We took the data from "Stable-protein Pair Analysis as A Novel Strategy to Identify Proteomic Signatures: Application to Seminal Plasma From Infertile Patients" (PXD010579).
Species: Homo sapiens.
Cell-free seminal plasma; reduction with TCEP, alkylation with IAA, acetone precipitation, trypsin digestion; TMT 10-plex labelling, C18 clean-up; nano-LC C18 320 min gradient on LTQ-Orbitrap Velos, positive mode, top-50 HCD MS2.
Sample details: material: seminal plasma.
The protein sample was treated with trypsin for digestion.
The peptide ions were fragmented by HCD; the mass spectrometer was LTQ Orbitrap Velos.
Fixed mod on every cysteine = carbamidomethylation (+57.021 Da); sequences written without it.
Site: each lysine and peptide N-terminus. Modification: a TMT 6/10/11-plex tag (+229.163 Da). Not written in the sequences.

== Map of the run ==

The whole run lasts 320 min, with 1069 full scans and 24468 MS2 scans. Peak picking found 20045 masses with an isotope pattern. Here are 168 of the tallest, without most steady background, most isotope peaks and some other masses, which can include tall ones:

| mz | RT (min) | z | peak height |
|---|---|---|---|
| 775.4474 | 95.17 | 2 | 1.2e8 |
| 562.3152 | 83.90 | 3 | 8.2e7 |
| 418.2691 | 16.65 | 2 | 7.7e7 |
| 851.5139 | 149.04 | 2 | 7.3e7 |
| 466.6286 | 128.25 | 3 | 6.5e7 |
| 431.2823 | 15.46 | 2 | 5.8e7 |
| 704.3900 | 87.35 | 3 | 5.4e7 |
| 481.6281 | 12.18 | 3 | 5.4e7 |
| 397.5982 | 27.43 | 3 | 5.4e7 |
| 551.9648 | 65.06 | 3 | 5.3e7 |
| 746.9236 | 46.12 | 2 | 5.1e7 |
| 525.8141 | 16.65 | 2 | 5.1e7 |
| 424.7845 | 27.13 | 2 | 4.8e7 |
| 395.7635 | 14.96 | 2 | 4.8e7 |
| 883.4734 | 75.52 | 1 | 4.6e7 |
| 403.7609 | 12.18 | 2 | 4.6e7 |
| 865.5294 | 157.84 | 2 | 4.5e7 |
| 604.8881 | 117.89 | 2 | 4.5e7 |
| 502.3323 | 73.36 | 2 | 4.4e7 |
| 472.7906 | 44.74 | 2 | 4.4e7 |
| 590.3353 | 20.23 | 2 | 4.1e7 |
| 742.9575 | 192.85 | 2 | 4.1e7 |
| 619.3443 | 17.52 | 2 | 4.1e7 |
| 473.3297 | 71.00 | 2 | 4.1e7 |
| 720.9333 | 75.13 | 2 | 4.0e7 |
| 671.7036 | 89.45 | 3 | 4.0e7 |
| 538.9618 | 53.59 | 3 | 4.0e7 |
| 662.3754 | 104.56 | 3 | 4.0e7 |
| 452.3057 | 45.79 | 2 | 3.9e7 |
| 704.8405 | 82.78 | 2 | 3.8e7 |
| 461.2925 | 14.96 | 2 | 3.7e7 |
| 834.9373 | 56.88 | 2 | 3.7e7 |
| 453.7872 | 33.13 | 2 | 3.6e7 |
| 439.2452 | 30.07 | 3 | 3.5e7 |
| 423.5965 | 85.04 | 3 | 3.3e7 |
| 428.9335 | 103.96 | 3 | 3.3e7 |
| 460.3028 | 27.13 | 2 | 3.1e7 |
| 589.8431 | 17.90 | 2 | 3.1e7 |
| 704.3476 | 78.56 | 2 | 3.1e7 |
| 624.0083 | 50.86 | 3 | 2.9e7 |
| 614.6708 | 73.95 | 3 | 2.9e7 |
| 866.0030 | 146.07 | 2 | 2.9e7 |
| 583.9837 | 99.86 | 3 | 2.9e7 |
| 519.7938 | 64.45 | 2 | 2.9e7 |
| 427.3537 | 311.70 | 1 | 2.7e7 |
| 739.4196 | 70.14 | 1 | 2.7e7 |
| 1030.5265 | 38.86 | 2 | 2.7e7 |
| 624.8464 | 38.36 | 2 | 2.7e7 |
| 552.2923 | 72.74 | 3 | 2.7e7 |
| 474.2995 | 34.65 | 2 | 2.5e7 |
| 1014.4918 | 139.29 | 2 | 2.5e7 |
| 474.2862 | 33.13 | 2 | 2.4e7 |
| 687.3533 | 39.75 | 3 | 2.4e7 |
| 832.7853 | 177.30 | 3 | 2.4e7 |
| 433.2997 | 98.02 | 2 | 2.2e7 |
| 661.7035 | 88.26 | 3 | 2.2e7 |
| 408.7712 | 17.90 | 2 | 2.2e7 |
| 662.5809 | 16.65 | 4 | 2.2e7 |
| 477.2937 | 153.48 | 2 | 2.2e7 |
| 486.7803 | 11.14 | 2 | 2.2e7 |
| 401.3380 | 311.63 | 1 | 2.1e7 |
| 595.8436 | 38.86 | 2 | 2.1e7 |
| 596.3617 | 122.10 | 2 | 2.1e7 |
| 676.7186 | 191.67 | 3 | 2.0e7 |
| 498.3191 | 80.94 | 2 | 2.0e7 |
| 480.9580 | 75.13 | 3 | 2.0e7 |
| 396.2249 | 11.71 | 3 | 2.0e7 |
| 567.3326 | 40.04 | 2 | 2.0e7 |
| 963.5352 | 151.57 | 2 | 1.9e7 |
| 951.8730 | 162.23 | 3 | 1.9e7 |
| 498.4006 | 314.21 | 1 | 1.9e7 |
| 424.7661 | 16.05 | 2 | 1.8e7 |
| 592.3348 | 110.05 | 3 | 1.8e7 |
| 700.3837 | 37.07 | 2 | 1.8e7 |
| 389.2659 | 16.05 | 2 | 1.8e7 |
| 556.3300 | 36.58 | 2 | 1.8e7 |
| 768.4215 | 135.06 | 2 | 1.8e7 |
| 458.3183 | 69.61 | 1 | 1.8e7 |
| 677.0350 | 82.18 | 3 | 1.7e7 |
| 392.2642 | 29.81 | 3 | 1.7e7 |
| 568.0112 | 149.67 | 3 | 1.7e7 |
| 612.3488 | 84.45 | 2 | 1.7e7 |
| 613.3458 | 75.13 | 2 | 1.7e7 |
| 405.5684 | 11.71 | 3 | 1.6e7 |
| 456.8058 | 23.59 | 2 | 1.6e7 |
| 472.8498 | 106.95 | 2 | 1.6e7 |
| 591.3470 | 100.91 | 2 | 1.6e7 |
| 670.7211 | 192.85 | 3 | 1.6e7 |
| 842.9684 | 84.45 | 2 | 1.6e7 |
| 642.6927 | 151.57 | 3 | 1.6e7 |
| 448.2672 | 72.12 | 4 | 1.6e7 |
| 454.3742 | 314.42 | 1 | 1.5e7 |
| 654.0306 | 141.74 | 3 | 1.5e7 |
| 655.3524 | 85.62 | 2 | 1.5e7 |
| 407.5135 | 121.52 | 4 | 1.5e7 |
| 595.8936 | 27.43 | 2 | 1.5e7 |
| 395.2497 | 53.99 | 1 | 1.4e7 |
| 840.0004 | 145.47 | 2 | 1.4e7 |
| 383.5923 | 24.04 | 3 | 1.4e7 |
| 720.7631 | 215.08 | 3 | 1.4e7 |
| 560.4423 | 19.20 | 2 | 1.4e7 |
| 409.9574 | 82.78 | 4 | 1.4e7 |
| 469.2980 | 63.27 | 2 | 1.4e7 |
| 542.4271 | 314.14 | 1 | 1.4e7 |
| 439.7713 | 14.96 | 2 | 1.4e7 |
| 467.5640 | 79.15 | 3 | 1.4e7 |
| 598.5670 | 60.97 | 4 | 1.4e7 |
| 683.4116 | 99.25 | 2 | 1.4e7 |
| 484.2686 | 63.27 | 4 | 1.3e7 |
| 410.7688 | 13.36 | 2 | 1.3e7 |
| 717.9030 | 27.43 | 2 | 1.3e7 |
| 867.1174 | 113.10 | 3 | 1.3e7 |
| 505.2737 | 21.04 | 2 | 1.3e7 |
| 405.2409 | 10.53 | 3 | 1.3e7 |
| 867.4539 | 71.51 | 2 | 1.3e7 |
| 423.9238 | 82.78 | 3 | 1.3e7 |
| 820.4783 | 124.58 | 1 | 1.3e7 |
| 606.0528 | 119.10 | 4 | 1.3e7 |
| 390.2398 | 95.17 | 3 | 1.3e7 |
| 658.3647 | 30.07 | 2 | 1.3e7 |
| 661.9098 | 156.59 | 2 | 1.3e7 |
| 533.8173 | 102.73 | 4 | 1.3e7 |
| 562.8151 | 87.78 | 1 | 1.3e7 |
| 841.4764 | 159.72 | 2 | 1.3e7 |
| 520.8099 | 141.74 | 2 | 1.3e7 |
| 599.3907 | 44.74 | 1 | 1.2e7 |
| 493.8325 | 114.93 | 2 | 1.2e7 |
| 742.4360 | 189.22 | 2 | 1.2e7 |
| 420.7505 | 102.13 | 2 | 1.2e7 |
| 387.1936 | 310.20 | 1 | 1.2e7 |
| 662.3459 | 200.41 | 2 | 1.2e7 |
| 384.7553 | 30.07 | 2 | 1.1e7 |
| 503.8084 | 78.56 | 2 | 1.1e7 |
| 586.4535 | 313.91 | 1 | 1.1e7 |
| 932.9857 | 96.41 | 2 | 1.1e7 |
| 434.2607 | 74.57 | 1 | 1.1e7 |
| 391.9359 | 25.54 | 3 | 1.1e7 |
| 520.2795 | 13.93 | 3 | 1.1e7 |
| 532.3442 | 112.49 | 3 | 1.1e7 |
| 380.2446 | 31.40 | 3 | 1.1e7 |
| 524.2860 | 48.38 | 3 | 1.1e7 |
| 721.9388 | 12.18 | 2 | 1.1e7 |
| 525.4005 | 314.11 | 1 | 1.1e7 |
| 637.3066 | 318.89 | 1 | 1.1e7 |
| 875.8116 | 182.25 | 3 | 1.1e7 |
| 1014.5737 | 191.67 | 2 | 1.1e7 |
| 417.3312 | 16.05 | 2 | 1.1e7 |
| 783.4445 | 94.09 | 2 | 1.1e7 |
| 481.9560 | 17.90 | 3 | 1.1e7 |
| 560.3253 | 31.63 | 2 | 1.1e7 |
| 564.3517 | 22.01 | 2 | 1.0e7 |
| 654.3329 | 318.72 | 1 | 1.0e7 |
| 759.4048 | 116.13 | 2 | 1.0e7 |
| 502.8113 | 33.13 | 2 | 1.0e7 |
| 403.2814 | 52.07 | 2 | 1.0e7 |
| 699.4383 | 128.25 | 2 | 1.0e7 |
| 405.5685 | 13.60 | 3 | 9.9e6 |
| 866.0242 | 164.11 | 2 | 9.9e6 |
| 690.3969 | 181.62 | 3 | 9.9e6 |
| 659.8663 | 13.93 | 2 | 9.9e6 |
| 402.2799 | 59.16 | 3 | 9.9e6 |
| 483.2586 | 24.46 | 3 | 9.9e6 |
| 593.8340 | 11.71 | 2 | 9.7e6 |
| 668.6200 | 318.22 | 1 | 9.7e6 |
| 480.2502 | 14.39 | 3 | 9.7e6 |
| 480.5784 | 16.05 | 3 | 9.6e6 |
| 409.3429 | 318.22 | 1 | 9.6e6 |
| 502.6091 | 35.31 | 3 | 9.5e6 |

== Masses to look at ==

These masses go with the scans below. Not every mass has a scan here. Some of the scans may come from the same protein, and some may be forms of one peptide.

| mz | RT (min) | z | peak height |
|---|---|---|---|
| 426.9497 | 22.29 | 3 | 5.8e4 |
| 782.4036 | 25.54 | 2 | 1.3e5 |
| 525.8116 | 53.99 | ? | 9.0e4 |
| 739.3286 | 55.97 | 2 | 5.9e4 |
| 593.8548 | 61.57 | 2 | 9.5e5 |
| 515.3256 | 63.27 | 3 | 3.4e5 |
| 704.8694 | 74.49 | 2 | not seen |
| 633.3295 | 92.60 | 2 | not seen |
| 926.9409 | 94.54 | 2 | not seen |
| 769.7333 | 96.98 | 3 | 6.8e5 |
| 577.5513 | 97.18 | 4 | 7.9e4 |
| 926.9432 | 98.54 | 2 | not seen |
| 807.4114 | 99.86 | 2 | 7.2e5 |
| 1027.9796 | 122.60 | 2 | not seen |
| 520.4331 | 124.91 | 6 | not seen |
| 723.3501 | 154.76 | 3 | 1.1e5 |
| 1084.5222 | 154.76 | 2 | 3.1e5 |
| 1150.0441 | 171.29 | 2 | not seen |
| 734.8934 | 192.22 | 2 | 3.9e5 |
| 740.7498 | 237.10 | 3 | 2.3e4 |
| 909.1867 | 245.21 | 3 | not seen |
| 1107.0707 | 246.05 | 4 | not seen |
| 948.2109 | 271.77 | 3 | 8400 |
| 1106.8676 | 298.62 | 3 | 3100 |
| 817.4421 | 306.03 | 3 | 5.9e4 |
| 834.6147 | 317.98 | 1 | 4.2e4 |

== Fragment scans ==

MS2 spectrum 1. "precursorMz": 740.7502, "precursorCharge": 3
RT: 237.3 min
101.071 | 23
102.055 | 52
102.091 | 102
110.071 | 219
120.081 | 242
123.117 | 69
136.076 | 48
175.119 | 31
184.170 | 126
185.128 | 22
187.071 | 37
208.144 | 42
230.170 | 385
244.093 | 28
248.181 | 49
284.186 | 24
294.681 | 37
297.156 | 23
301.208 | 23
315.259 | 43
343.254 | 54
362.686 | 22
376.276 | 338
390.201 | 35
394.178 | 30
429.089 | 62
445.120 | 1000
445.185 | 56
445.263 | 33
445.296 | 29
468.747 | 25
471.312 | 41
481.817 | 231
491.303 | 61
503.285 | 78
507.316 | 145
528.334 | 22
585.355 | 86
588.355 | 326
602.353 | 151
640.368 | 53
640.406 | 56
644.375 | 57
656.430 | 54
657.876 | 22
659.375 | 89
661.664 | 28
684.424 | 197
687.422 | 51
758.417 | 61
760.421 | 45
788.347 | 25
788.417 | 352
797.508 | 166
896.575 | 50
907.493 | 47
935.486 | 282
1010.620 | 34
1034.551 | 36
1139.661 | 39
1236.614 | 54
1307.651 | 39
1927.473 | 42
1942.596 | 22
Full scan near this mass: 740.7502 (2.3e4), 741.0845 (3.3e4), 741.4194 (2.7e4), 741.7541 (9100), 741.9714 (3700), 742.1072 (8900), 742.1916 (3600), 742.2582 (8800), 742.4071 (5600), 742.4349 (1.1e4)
Peak assignments: 102.055 E immonium, 120.081 F immonium, 230.170 cleaved tag, 294.681 y3++, 376.276 y1, 390.201 b1, 491.303 y2, 503.285 b2, 588.355 y3, 602.353 b3, 659.375 b4, 687.422 y4, 760.421 a5, 788.417 b5, 907.493 a6, 935.486 b6, 1034.551 b7, 1236.614 b9, 1307.651 b10
Sequence: CLVGEFVSDALLVPDK
Certainty: confident
Alternatives: nothing close
From: Amyloid-beta precursor protein (APP, P05067)

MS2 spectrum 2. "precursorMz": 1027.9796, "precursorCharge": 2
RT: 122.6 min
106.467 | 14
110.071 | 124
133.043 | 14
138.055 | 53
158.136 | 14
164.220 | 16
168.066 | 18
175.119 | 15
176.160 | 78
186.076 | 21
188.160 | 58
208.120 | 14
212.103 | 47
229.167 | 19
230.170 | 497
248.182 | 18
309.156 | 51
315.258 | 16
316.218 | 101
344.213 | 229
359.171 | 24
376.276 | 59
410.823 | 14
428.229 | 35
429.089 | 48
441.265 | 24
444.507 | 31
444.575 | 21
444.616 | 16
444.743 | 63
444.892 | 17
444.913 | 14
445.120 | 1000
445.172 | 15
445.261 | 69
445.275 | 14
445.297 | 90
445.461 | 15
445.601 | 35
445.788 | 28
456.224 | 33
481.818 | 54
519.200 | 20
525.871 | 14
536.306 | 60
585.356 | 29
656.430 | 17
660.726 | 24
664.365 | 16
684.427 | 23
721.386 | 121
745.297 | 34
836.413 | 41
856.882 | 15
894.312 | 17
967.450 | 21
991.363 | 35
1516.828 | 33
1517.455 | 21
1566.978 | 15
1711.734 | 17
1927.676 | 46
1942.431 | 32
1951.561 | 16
Peak assignments: 133.043 C(cam) immonium, 230.170 cleaved tag, 316.218 a1, 344.213 b1, 376.276 y1, 441.265 b2, 536.306 y2, 664.365 y3, 721.386 y4, 836.413 y5, 967.450 y6, 1711.734 y12
Sequence: NPPNFCEMDGQCK
Certainty: confident
Alternatives: nothing close
From: Antileukoproteinase (SLPI, P03973)

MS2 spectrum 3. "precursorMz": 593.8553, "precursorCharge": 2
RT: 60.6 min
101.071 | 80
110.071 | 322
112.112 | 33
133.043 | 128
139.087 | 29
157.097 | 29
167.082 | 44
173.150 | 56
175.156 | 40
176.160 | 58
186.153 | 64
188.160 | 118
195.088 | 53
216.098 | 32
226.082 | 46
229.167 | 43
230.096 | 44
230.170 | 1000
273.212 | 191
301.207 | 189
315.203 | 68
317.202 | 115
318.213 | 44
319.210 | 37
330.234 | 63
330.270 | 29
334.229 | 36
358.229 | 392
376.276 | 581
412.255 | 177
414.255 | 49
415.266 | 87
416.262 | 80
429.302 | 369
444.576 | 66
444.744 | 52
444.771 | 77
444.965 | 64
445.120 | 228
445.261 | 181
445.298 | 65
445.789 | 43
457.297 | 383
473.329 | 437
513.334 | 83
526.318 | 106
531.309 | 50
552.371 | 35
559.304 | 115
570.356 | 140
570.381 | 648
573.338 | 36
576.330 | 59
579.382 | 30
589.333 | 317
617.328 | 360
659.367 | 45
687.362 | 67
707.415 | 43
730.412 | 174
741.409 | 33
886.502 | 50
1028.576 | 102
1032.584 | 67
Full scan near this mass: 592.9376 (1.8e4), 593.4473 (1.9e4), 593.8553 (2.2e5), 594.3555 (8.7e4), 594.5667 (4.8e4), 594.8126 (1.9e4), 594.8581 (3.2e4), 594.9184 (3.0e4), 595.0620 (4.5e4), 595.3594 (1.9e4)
Peak assignments: 133.043 C(cam) immonium, 157.097 internal GV, 230.170 cleaved tag, 273.212 a1, 301.207 b1, 330.234 a2, 358.229 b2, 376.276 y1, 429.302 a3, 457.297 b3, 473.329 y2, 552.371 y3-H2O, 570.381 y3, 589.333 a4, 617.328 b4, 730.412 y4, 886.502 y6
Sequence: AGVCPPK
Certainty: confident
Alternatives: nothing close
From: Antileukoproteinase (SLPI, P03973)

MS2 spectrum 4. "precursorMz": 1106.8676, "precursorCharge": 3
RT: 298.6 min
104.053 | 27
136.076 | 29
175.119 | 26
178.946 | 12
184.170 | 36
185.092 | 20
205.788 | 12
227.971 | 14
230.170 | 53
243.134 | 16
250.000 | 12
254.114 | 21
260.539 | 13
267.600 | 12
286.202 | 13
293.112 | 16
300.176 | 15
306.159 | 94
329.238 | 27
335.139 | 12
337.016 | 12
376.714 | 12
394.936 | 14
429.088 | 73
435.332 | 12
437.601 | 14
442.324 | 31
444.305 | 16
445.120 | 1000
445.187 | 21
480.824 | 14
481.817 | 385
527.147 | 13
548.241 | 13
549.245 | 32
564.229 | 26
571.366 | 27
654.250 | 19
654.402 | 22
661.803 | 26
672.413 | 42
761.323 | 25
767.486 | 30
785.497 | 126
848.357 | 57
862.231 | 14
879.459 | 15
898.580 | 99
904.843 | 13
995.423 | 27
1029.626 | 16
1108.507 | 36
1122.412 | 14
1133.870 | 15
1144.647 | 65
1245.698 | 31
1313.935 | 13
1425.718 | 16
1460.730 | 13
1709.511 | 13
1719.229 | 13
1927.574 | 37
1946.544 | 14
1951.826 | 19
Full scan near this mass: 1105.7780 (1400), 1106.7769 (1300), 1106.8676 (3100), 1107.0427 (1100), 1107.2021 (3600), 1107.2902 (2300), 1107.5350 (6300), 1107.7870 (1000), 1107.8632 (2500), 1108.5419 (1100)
Peak assignments: 104.053 M immonium, 136.076 Y immonium, 175.119 y1, 230.170 cleaved tag, 306.159 y2, 329.238 b1, 442.324 b2, 549.245 y4, 564.229 internal PSSYE, 571.366 b3, 654.402 b4-H2O, 672.413 b4, 761.323 y6, 767.486 b5-H2O, 785.497 b5, 848.357 y7, 898.580 b6, 995.423 y8, 1029.626 b7, 1108.507 y9, 1144.647 b8, 1245.698 b9
Sequence: VIETLLMDTPSSYEAAMELFSPDQDMR
Certainty: confident
Alternatives: nothing close
From: Uteroglobin (SCGB1A1, P11684)

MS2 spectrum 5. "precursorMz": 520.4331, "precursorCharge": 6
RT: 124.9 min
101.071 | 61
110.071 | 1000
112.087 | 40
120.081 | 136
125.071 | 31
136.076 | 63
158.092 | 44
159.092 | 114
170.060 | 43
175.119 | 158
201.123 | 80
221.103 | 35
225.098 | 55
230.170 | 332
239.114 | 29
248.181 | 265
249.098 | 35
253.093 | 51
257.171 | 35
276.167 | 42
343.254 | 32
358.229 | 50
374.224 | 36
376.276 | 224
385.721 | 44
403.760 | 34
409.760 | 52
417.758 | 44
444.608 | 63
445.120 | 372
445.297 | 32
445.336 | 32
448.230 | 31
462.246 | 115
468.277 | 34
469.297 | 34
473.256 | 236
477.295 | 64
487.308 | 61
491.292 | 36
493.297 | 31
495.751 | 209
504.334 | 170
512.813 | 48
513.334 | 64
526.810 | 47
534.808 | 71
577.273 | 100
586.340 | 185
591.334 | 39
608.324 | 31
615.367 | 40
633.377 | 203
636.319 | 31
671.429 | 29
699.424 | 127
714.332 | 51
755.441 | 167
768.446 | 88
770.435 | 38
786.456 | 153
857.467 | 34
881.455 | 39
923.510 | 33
Peak assignments: no assignments
Sequence: no confident match

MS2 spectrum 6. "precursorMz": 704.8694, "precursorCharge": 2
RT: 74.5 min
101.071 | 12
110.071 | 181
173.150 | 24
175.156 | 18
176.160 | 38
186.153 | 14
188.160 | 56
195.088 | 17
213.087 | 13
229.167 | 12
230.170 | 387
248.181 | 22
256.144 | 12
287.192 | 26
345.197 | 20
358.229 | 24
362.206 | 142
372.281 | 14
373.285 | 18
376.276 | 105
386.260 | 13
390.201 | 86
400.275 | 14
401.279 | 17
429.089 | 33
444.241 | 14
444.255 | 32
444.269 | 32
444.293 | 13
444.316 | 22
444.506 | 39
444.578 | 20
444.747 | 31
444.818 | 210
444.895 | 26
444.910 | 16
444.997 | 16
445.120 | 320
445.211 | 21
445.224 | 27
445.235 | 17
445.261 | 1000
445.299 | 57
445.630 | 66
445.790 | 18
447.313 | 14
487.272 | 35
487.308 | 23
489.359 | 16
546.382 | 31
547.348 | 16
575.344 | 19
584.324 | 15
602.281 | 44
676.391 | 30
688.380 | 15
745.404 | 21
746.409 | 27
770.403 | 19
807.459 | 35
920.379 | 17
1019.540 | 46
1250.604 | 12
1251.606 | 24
Peak assignments: 230.170 cleaved tag, 345.197 y4-NH3++, 362.206 a1, 376.276 y1, 390.201 b1, 489.359 y2, 546.382 y3, 602.281 b3, 807.459 y5, 920.379 b6, 1019.540 y7
Sequence: CPDTCGIK
Certainty: leaning
Alternatives: nothing close
From: Antileukoproteinase (SLPI, P03973), if the peptide is right

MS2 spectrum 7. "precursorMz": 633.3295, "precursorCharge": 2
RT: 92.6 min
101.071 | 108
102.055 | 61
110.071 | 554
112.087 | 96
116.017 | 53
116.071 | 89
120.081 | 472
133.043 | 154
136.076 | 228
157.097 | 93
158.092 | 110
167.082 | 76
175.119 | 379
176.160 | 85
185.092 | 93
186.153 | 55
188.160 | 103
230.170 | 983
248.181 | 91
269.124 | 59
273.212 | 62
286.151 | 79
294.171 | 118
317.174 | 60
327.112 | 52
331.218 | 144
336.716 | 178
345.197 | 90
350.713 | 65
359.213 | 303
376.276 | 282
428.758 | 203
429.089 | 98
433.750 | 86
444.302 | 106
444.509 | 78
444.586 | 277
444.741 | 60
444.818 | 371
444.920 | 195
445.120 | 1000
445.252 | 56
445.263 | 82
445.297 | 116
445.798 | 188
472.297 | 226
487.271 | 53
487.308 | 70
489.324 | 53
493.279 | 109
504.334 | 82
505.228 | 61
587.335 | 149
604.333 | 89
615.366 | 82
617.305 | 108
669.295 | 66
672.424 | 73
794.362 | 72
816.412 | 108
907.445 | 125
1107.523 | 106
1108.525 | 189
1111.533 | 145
Peak assignments: 101.071 Q immonium, 102.055 E immonium, 112.087 R-NH3 immonium, 120.081 F immonium, 133.043 C(cam) immonium, 158.092 y1-NH3, 175.119 y1, 230.170 cleaved tag, 286.151 y2-NH3, 331.218 a1, 359.213 b1, 444.302 a2, 472.297 b2, 604.333 a3, 617.305 y5-NH3, 794.362 y6, 816.412 b5, 907.445 y7
Sequence: EICPSFQR
Certainty: fairly confident
Alternatives: nothing close
From: Uteroglobin (SCGB1A1, P11684)

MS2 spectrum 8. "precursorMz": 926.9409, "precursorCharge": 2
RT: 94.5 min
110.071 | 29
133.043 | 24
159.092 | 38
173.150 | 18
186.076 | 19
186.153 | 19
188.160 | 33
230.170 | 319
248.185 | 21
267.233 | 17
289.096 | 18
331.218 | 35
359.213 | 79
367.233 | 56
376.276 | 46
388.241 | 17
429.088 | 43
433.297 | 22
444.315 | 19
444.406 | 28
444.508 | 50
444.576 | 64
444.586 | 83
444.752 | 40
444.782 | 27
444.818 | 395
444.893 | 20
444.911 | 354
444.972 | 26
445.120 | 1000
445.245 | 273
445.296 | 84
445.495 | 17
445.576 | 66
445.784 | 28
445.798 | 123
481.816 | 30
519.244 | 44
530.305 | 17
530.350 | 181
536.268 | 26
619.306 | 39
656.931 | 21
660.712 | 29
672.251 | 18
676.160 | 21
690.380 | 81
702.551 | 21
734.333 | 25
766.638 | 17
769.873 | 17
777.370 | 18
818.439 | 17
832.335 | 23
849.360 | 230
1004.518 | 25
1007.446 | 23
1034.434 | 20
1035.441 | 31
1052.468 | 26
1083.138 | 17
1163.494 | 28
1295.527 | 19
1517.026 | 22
Peak assignments: 133.043 C(cam) immonium, 159.092 W immonium, 230.170 cleaved tag, 331.218 a1, 359.213 b1, 376.276 y1, 433.297 y2, 519.244 b2, 530.350 y3, 619.306 a3, 690.380 y4, 734.333 b4, 818.439 y5, 832.335 b5-NH3, 849.360 b5, 1004.518 y6, 1007.446 a6, 1035.441 b6, 1163.494 b7
Sequence: ECQSDWQCPGK
Certainty: confident
Alternatives: nothing close
From: Antileukoproteinase (SLPI, P03973)

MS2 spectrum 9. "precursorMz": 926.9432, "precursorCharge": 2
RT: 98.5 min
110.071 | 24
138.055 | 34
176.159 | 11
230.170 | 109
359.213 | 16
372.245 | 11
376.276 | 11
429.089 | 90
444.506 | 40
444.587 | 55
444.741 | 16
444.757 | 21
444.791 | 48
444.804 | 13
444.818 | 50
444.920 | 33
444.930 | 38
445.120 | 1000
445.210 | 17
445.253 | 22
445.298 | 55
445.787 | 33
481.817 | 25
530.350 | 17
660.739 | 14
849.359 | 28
The same precursor as scan 8, but 4 min later. The peaks in common include that scan's b1, b5, y1 and y3.
Peak assignments: 230.170 cleaved tag, 359.213 b1, 376.276 y1, 530.350 y3, 849.359 b5
Sequence: ECQSDWQCPGK
Certainty: tentative
Alternatives: nothing close
From: Antileukoproteinase (SLPI, P03973), if the peptide is right

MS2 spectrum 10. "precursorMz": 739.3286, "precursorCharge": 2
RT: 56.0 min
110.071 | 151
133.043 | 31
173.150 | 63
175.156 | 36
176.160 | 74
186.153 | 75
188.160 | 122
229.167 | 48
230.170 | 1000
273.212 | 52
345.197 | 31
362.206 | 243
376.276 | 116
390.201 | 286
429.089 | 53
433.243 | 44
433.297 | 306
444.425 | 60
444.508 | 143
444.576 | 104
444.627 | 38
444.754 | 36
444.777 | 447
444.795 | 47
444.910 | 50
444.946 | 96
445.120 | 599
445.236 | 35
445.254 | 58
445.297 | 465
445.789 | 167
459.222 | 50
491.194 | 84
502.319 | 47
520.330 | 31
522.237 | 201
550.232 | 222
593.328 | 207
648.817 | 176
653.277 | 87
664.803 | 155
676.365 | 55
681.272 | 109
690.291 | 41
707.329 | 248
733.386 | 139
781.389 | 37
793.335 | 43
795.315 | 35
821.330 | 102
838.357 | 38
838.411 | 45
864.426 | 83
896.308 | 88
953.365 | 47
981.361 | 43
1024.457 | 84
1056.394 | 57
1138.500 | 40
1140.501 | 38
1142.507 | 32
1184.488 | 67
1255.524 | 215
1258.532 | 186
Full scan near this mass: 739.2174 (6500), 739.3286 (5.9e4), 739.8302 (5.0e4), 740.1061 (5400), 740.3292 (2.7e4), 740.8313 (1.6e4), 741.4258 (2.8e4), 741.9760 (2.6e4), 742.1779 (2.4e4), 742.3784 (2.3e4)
Peak assignments: 133.043 C(cam) immonium, 230.170 cleaved tag, 362.206 a1, 376.276 y1, 390.201 b1, 433.297 y2, 522.237 a2, 550.232 b2, 593.328 y3, 653.277 a3, 676.365 y4-CH4SO, 681.272 b3, 707.329 precursor-CH4SO++, 733.386 y5-CH4SO, 821.330 b5-CH4SO, 864.426 y6-CH4SO, 981.361 b6-CH4SO, 1024.457 y7-CH4SO
Sequence: CCMGM[Oxidation]CGK
Certainty: tentative
Alternatives: CCM[Oxidation]GMCGK [tentative]
From: Antileukoproteinase (SLPI, P03973)

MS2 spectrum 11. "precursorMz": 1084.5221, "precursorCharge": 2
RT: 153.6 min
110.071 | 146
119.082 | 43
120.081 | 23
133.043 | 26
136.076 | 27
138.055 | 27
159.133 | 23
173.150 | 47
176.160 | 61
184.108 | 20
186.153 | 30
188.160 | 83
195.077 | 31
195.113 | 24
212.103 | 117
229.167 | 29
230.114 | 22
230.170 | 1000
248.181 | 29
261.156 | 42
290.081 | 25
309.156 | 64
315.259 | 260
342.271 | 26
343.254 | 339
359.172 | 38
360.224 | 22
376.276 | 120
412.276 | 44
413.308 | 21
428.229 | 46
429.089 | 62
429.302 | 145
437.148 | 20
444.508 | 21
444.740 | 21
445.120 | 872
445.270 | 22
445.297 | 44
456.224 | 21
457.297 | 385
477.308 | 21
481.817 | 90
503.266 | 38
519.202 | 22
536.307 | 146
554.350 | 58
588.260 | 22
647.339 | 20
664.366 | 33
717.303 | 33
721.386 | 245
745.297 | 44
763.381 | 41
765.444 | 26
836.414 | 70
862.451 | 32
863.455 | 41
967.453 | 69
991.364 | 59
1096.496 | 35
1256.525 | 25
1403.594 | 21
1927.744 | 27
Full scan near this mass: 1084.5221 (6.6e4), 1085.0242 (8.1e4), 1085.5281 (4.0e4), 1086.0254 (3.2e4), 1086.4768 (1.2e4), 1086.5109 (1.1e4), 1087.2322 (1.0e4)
Against scan 2, the neutral mass is about 113.09 Da heavier. The peaks in common include that scan's y1, y2, y3, y4, y5 and y6. Moved by the same mass: that scan's b1 to 457.297 (b2 here), b2 to 554.350 (b3 here).
Peak assignments: 120.081 F immonium, 133.043 C(cam) immonium, 230.170 cleaved tag, 309.156 internal NPP, 315.259 a1, 343.254 b1, 359.172 internal PNF, 376.276 y1, 429.302 a2, 437.148 internal FCE, 456.224 internal PPNF, 457.297 b2, 519.202 internal PNFC, 536.307 y2, 554.350 b3, 647.339 y3-NH3, 664.366 y3, 721.386 y4, 745.297 internal PPNFCE, 765.444 b5, 836.414 y5, 967.453 y6, 1096.496 y7, 1256.525 y8, 1403.594 y9
Sequence: LNPPNFCEMDGQCK
Certainty: confident
Alternatives: nothing close
From: Antileukoproteinase (SLPI, P03973)

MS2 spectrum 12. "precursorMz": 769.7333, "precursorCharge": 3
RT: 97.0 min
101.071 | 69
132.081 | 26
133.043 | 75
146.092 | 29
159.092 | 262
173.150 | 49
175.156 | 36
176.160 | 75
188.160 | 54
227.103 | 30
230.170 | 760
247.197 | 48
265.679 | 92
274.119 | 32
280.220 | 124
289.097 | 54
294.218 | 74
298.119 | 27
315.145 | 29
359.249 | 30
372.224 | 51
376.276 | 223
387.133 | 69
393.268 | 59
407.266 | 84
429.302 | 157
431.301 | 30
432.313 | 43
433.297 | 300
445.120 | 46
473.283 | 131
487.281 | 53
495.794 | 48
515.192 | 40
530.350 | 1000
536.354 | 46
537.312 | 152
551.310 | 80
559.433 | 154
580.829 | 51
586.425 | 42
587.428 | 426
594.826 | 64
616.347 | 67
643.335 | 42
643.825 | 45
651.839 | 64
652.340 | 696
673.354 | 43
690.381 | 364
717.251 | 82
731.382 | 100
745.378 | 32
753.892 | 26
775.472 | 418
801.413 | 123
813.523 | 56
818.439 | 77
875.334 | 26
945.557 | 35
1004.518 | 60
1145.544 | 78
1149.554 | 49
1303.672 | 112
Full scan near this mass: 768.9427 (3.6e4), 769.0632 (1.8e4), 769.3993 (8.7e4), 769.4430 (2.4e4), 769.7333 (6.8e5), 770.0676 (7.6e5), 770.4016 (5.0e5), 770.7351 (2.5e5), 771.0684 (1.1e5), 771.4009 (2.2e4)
Relative to scan 8, the neutral mass is about 454.31 Da heavier. Recurring here: that scan's y1, y2, y3, y4, y5 and y6. Moved by the same mass: that scan's b1 to 813.523 (b3 here), b5 to 1303.672 (b7 here).
Peak assignments: 101.071 Q immonium, 133.043 C(cam) immonium, 159.092 W immonium, 227.103 internal PE, 230.170 cleaved tag, 265.679 y3++, 289.097 internal CQ, 294.218 b1++, 315.145 internal WQ, 359.249 y1-NH3, 376.276 y1, 387.133 internal PEC, 407.266 b3++, 433.297 y2, 487.281 b4++, 515.192 internal PECQ, 530.350 y3, 551.310 b5++, 559.433 a1, 587.428 b1, 594.826 b6++, 643.335 b7-H2O++, 643.825 b7-NH3++, 652.340 b7++, 673.354 y4-NH3, 690.381 y4, 717.251 internal PECQSD, 745.378 b8++, 801.413 y5-NH3, 813.523 b3, 818.439 y5, 1004.518 y6, 1303.672 b7
Sequence: KPECQSDWQCPGK
Certainty: confident
Alternatives: nothing close
From: Antileukoproteinase (SLPI, P03973)

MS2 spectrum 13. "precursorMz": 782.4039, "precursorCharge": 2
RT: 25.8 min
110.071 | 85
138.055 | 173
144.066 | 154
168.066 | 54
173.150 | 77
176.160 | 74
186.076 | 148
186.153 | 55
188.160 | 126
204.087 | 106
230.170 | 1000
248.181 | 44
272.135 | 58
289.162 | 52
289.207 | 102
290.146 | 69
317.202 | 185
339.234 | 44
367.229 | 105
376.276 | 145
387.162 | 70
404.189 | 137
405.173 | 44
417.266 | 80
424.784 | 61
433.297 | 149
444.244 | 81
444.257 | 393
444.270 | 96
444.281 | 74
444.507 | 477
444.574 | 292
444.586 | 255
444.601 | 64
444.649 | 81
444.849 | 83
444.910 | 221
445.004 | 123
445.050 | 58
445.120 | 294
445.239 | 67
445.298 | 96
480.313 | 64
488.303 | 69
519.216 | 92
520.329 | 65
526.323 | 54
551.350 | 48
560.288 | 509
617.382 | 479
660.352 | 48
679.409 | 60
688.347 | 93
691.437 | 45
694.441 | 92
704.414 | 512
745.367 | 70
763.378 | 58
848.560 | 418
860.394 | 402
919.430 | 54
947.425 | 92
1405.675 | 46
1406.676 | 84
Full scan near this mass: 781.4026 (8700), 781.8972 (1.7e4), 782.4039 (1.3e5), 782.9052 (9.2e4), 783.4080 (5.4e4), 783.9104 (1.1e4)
Peak assignments: no assignments
Sequence: no confident match

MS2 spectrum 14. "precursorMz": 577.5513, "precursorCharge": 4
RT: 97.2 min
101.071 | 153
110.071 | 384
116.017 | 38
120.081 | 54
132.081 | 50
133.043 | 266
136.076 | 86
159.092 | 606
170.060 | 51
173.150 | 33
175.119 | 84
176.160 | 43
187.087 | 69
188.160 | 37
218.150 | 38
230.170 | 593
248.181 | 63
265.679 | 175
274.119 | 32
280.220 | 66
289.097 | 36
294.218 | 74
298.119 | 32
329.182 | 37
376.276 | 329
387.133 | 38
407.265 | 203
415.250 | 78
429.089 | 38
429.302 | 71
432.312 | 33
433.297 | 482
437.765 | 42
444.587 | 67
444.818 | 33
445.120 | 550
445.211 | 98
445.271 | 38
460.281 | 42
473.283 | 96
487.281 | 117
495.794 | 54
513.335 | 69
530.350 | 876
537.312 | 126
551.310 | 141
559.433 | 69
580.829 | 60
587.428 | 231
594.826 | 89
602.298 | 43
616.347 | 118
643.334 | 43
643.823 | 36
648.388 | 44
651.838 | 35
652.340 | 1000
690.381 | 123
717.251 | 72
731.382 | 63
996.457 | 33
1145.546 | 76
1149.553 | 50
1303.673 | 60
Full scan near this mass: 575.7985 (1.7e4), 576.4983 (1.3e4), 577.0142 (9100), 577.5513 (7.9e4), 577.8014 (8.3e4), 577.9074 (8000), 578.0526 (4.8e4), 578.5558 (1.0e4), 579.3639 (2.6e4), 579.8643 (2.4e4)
The same neutral mass as scan 12, at another charge and at about the same time. Shared peaks include scan 12's b6++, b7, b7++, y1, y2, y3, y3++ and y4.
Peak assignments: 101.071 Q immonium, 133.043 C(cam) immonium, 159.092 W immonium, 230.170 cleaved tag, 265.679 y3++, 289.097 internal CQ, 294.218 b1++, 376.276 y1, 387.133 internal PEC, 407.265 b3++, 433.297 y2, 487.281 b4++, 530.350 y3, 551.310 b5++, 559.433 a1, 587.428 b1, 594.826 b6++, 643.334 b7-H2O++, 643.823 b7-NH3++, 652.340 b7++, 690.381 y4, 717.251 internal PECQSD, 1303.673 b7
Sequence: KPECQSDWQCPGK
Certainty: confident
Alternatives: nothing close
From: Antileukoproteinase (SLPI, P03973)

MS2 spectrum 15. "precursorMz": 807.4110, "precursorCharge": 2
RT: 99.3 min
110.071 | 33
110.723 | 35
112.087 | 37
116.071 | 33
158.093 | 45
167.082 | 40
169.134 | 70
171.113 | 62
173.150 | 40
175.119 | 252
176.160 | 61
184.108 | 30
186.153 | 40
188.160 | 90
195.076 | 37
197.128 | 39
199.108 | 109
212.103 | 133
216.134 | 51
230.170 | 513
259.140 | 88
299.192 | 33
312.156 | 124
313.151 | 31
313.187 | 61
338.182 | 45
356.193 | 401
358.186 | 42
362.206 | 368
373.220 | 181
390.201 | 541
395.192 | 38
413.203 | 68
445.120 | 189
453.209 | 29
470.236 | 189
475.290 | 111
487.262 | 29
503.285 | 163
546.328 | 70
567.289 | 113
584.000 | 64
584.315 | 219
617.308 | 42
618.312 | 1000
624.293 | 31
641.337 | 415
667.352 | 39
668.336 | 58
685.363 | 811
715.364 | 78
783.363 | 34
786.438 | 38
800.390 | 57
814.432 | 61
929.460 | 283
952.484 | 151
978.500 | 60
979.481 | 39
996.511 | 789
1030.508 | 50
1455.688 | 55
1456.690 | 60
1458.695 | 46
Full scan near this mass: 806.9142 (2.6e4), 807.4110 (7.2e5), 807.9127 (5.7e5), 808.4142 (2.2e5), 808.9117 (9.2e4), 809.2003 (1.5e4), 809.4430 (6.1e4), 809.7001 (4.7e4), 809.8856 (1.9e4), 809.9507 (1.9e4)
Peak assignments: 112.087 R-NH3 immonium, 158.093 y1-NH3, 169.134 internal PV-CO, 171.113 internal TP-CO, 175.119 y1, 184.108 internal PN-CO, 197.128 internal PV, 199.108 internal TP, 212.103 internal PN, 230.170 cleaved tag, 259.140 y2-NH3, 312.156 internal DPV, 313.151 internal TPN, 356.193 y3-NH3, 362.206 a1, 373.220 y3, 390.201 b1, 413.203 internal PVDT, 470.236 y4-NH3, 475.290 a2, 487.262 y4, 503.285 b2, 567.289 y5-NH3, 584.315 y5, 618.312 b3, 667.352 y6-H2O, 668.336 y6-NH3, 685.363 y6, 715.364 b4, 783.363 y7-NH3, 786.438 a5, 800.390 y7, 814.432 b5, 929.460 b6, 978.500 y9-H2O, 979.481 y9-NH3, 996.511 y9, 1030.508 b7
Sequence: CLDPVDTPNPTR
Certainty: confident
Alternatives: nothing close
From: Antileukoproteinase (SLPI, P03973)

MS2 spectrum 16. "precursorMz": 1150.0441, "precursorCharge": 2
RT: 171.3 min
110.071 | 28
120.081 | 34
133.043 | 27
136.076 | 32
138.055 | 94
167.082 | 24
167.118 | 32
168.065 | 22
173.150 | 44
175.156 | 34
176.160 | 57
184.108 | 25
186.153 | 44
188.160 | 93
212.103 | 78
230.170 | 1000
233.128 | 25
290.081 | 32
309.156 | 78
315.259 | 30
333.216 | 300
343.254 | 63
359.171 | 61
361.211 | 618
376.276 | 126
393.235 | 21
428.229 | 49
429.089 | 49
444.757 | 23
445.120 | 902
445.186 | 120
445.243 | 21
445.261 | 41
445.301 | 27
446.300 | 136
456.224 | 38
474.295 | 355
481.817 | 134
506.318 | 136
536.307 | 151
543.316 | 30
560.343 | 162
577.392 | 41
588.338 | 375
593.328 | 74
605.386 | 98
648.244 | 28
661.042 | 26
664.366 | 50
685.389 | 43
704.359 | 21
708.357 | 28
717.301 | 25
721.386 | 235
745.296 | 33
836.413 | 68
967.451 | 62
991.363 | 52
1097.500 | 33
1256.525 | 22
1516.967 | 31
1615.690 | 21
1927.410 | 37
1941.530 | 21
Relative to scan 11, the neutral mass is about 131.04 Da heavier. Shared peaks include that scan's y1, y2, y3, y4, y5, y6 and y8. Shifted by that mass: scan 11's b1 to 474.295 (b2 here), b2 to 588.338 (b3 here), b3 to 685.389 (b4 here).
Peak assignments: 120.081 F immonium, 133.043 C(cam) immonium, 184.108 internal NP-CO, 212.103 internal NP, 230.170 cleaved tag, 290.081 internal CE, 309.156 internal NPP, 333.216 a1, 359.171 internal PNF, 361.211 b1, 376.276 y1, 446.300 a2, 456.224 internal PPNF, 474.295 b2, 536.307 y2, 560.343 a3, 588.338 b3, 648.244 internal PNFCE, 664.366 y3, 685.389 b4, 704.359 y4-NH3, 721.386 y4, 745.296 internal PPNFCE, 836.413 y5, 967.451 y6, 1256.525 y8
Sequence: MLNPPNFCEMDGQCK
Certainty: confident
Alternatives: nothing close
From: Antileukoproteinase (SLPI, P03973)

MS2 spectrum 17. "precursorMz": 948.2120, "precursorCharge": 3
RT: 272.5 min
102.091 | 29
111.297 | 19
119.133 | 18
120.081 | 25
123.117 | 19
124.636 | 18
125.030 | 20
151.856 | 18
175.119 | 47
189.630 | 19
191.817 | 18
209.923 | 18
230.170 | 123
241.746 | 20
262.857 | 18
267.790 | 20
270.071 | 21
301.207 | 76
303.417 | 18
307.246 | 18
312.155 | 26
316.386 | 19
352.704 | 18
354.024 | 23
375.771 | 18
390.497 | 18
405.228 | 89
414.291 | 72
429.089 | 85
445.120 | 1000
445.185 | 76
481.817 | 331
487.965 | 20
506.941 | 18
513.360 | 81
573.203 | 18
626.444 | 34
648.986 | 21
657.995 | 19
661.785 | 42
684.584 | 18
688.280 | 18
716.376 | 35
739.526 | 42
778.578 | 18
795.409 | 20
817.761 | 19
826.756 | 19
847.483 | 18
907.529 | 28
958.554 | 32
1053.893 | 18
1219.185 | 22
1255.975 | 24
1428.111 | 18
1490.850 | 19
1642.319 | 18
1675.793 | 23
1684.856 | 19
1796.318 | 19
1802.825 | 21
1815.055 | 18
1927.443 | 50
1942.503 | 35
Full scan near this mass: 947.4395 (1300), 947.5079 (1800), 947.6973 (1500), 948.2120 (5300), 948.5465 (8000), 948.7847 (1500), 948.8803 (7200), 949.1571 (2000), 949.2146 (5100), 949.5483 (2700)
Peak assignments: 175.119 y1, 230.170 cleaved tag, 301.207 b1, 405.228 y3, 414.291 b2, 513.360 b3, 626.444 b4, 716.376 y6, 739.526 b5, 907.529 b13++, 1675.793 y15
Sequence: ALVILAKGAEEMETVIPVDVMR
Certainty: fairly confident
Alternatives: nothing close
From: Parkinson disease protein 7 (PARK7, Q99497)

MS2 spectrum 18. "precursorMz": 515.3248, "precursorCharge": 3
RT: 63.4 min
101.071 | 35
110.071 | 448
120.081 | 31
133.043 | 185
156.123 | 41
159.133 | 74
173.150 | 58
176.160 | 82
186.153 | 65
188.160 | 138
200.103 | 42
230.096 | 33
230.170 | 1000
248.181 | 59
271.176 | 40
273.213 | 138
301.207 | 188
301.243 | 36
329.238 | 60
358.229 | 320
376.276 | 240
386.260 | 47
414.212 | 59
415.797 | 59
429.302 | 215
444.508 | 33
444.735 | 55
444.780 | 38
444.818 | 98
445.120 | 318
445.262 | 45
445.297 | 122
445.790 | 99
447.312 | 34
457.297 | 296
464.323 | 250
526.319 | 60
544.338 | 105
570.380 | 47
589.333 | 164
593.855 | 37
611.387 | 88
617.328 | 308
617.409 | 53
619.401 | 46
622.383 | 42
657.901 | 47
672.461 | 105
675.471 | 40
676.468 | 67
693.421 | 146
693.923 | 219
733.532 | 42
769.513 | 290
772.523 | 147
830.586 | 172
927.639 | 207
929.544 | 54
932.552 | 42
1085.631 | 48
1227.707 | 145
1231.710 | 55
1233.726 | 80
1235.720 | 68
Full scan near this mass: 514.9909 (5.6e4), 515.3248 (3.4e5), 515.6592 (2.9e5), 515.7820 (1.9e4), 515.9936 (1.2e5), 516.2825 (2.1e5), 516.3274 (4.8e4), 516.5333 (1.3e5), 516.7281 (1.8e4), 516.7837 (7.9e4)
Relative to scan 3, this peptide measures about 357.26 Da heavier. Shared peaks include scan 3's b1, b2, b3, b4 and y1. Moved by the same mass: scan 3's y2 to 830.586 (y3 here), y3 to 927.639 (y4 here).
Peak assignments: 133.043 C(cam) immonium, 230.170 cleaved tag, 273.213 a1, 301.207 b1, 358.229 b2, 376.276 y1, 415.797 y3++, 429.302 a3, 457.297 b3, 464.323 y4++, 544.338 y5++, 589.333 a4, 617.328 b4, 622.383 y7++, 733.532 y2, 830.586 y3, 927.639 y4
Sequence: AGVCPPKK
Certainty: confident
Alternatives: nothing close
From: Antileukoproteinase (SLPI, P03973)

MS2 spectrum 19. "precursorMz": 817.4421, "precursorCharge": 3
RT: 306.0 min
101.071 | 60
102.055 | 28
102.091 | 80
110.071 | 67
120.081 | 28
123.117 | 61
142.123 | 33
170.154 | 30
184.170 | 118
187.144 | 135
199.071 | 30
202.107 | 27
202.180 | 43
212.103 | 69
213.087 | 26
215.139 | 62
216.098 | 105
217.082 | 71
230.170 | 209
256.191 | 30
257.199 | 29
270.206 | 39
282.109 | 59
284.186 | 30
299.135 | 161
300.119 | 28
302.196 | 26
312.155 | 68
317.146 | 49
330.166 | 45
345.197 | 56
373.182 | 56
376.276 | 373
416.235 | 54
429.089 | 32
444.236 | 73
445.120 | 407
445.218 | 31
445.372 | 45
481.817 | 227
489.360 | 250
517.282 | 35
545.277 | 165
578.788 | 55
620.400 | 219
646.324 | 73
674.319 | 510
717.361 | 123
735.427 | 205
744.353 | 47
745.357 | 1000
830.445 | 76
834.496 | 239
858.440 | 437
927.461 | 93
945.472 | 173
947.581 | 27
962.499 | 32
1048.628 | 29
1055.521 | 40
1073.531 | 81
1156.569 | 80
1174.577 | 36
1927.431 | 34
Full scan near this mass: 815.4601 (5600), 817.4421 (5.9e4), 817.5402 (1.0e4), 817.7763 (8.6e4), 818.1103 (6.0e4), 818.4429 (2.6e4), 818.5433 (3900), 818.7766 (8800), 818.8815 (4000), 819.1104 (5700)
Peak assignments: 101.071 Q immonium, 102.055 E immonium, 187.144 internal TI-CO, 199.071 internal DT-H2O, 215.139 internal TI, 216.098 internal SQ, 217.082 internal DT, 230.170 cleaved tag, 299.135 internal SQT-H2O, 312.155 internal TID-H2O, 317.146 internal SQT, 330.166 internal TID, 345.197 b1, 376.276 y1, 416.235 b2, 489.360 y2, 517.282 a3, 545.277 b3, 620.400 y3, 646.324 a4, 674.319 b4, 717.361 a5, 735.427 y4, 745.357 b5, 830.445 a6, 834.496 y5, 858.440 b6, 927.461 b7-H2O, 945.472 b7, 947.581 y6, 1048.628 y7, 1055.521 b8-H2O, 1073.531 b8, 1156.569 b9-H2O, 1174.577 b9
Sequence: DAEEAISQTIDTIVDMIK
Certainty: confident
Alternatives: nothing close
From: Collagen alpha-1(VI) chain (COL6A1, P12109)

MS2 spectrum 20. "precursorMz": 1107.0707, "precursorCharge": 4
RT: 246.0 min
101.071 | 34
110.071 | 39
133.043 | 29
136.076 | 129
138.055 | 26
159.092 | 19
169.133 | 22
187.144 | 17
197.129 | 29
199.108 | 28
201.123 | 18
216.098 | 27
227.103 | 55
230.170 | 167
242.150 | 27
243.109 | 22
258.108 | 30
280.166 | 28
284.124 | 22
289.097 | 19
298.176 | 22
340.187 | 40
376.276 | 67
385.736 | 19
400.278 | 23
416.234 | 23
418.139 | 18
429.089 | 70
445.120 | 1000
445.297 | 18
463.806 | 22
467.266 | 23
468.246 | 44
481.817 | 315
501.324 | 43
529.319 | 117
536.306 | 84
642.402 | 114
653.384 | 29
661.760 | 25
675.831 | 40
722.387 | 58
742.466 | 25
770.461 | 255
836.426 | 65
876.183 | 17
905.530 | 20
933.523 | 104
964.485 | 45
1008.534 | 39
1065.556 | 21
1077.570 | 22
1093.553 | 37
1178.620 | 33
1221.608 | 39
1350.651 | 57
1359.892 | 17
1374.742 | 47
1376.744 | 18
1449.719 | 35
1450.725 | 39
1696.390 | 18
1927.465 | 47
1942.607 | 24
Peak assignments: 101.071 Q immonium, 133.043 C(cam) immonium, 136.076 Y immonium, 159.092 W immonium, 230.170 cleaved tag, 280.166 internal PVT-H2O, 298.176 internal PVT, 340.187 internal PEL, 376.276 y1, 416.234 b2, 418.139 internal CQE, 468.246 internal PELQ, 501.324 a3, 529.319 b3, 536.306 y2, 642.402 b4, 722.387 y3, 742.466 a5, 770.461 b5, 836.426 y4, 905.530 a6, 933.523 b6, 964.485 y5, 1065.556 a7, 1077.570 y6, 1093.553 b7, 1178.620 y7, 1221.608 b8, 1350.651 b9, 1374.742 y9, 1449.719 b10, 1450.725 b10 isotope
Sequence: EGILQYCQEVYPELQITNVVEANQPVTIQNWCK picked at isotope +3
Certainty: fairly confident
Alternatives: nothing close
From: Amyloid-beta precursor protein (APP, P05067)

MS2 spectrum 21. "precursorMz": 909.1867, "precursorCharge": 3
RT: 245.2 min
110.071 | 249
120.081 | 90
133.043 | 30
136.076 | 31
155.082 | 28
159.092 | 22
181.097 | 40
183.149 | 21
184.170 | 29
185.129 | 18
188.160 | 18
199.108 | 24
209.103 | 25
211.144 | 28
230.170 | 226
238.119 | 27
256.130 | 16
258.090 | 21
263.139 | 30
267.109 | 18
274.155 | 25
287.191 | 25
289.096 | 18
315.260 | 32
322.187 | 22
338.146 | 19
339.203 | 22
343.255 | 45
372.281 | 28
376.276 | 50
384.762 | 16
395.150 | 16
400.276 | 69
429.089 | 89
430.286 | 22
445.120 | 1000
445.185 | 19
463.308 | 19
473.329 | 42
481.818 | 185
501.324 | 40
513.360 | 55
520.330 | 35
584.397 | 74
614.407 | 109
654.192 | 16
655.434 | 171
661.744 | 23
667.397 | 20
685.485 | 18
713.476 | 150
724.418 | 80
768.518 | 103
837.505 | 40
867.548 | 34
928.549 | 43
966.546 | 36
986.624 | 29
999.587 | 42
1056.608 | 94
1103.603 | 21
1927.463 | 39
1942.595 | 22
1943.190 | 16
Peak assignments: 110.071 H immonium, 120.081 F immonium, 133.043 C(cam) immonium, 230.170 cleaved tag, 238.119 internal GPT-H2O, 256.130 internal GPT, 287.191 b1, 289.096 internal CAG, 322.187 internal LAH, 338.146 internal AHE, 372.281 a2, 376.276 y1, 400.276 b2, 463.308 y2, 513.360 b3, 520.330 y3, 584.397 b4, 655.434 b5, 667.397 y4, 724.418 y5, 768.518 b6, 837.505 y6, 928.549 b7, 966.546 y7, 999.587 b8, 1056.608 b9, 1103.603 y8
Sequence: GLIAAICAGPTALLAHEIGFGSK
Certainty: confident
Alternatives: nothing close
From: Parkinson disease protein 7 (PARK7, Q99497)

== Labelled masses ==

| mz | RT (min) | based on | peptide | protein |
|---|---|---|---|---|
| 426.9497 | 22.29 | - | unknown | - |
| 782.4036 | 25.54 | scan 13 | unknown | - |
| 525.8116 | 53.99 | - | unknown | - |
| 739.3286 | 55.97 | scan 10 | CCMGM[Oxidation]CGK (site uncertain) | SLPI |
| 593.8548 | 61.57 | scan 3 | AGVCPPK | SLPI |
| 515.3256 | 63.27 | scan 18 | AGVCPPKK | SLPI |
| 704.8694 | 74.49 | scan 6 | CPDTCGIK (uncertain) | SLPI, if the peptide is right |
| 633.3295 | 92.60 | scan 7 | EICPSFQR | SCGB1A1 |
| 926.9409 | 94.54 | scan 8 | ECQSDWQCPGK | SLPI |
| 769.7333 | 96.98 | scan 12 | KPECQSDWQCPGK | SLPI |
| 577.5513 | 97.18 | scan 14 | KPECQSDWQCPGK | SLPI |
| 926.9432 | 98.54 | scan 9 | ECQSDWQCPGK (uncertain) | SLPI, if the peptide is right |
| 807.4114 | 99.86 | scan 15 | CLDPVDTPNPTR | SLPI |
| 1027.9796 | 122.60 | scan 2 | NPPNFCEMDGQCK | SLPI |
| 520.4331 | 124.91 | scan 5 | unknown | - |
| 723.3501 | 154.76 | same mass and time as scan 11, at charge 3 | LNPPNFCEMDGQCK | SLPI |
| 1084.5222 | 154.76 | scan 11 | LNPPNFCEMDGQCK | SLPI |
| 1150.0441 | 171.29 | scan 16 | MLNPPNFCEMDGQCK | SLPI |
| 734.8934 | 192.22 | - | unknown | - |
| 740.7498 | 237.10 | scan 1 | CLVGEFVSDALLVPDK | APP |
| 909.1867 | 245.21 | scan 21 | GLIAAICAGPTALLAHEIGFGSK | PARK7 |
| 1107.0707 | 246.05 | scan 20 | EGILQYCQEVYPELQITNVVEANQPVTIQNWCK picked at isotope +3 | APP |
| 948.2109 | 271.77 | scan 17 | ALVILAKGAEEMETVIPVDVMR | PARK7 |
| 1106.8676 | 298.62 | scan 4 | VIETLLMDTPSSYEAAMELFSPDQDMR | SCGB1A1 |
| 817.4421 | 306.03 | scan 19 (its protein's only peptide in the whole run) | DAEEAISQTIDTIVDMIK | COL6A1 (rests on one peptide) |
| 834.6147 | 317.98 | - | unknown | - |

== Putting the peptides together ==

- Scans 1 and 20: 2 peptides of Amyloid-beta precursor protein (APP, P05067). These scans cover residues 67-99 and 117-132 of its 770 residues.
- Scans 2, 3, 8, 10, 11, 12, 14, 15, 16 and 18: 9 peptides of Antileukoproteinase (SLPI, P03973). These scans cover residues 32-39, 48-60, 72-83, 98-112 and 117-124 of its 132 residues. Scans 6 and 9 may belong here too.
- Scans 4 and 7: 2 peptides of Uteroglobin (SCGB1A1, P11684). These scans cover residues 22-56 of its 91 residues.
- Scans 17 and 21: 2 peptides of Parkinson disease protein 7 (PARK7, Q99497). These scans cover residues 6-27 and 100-122 of its 189 residues.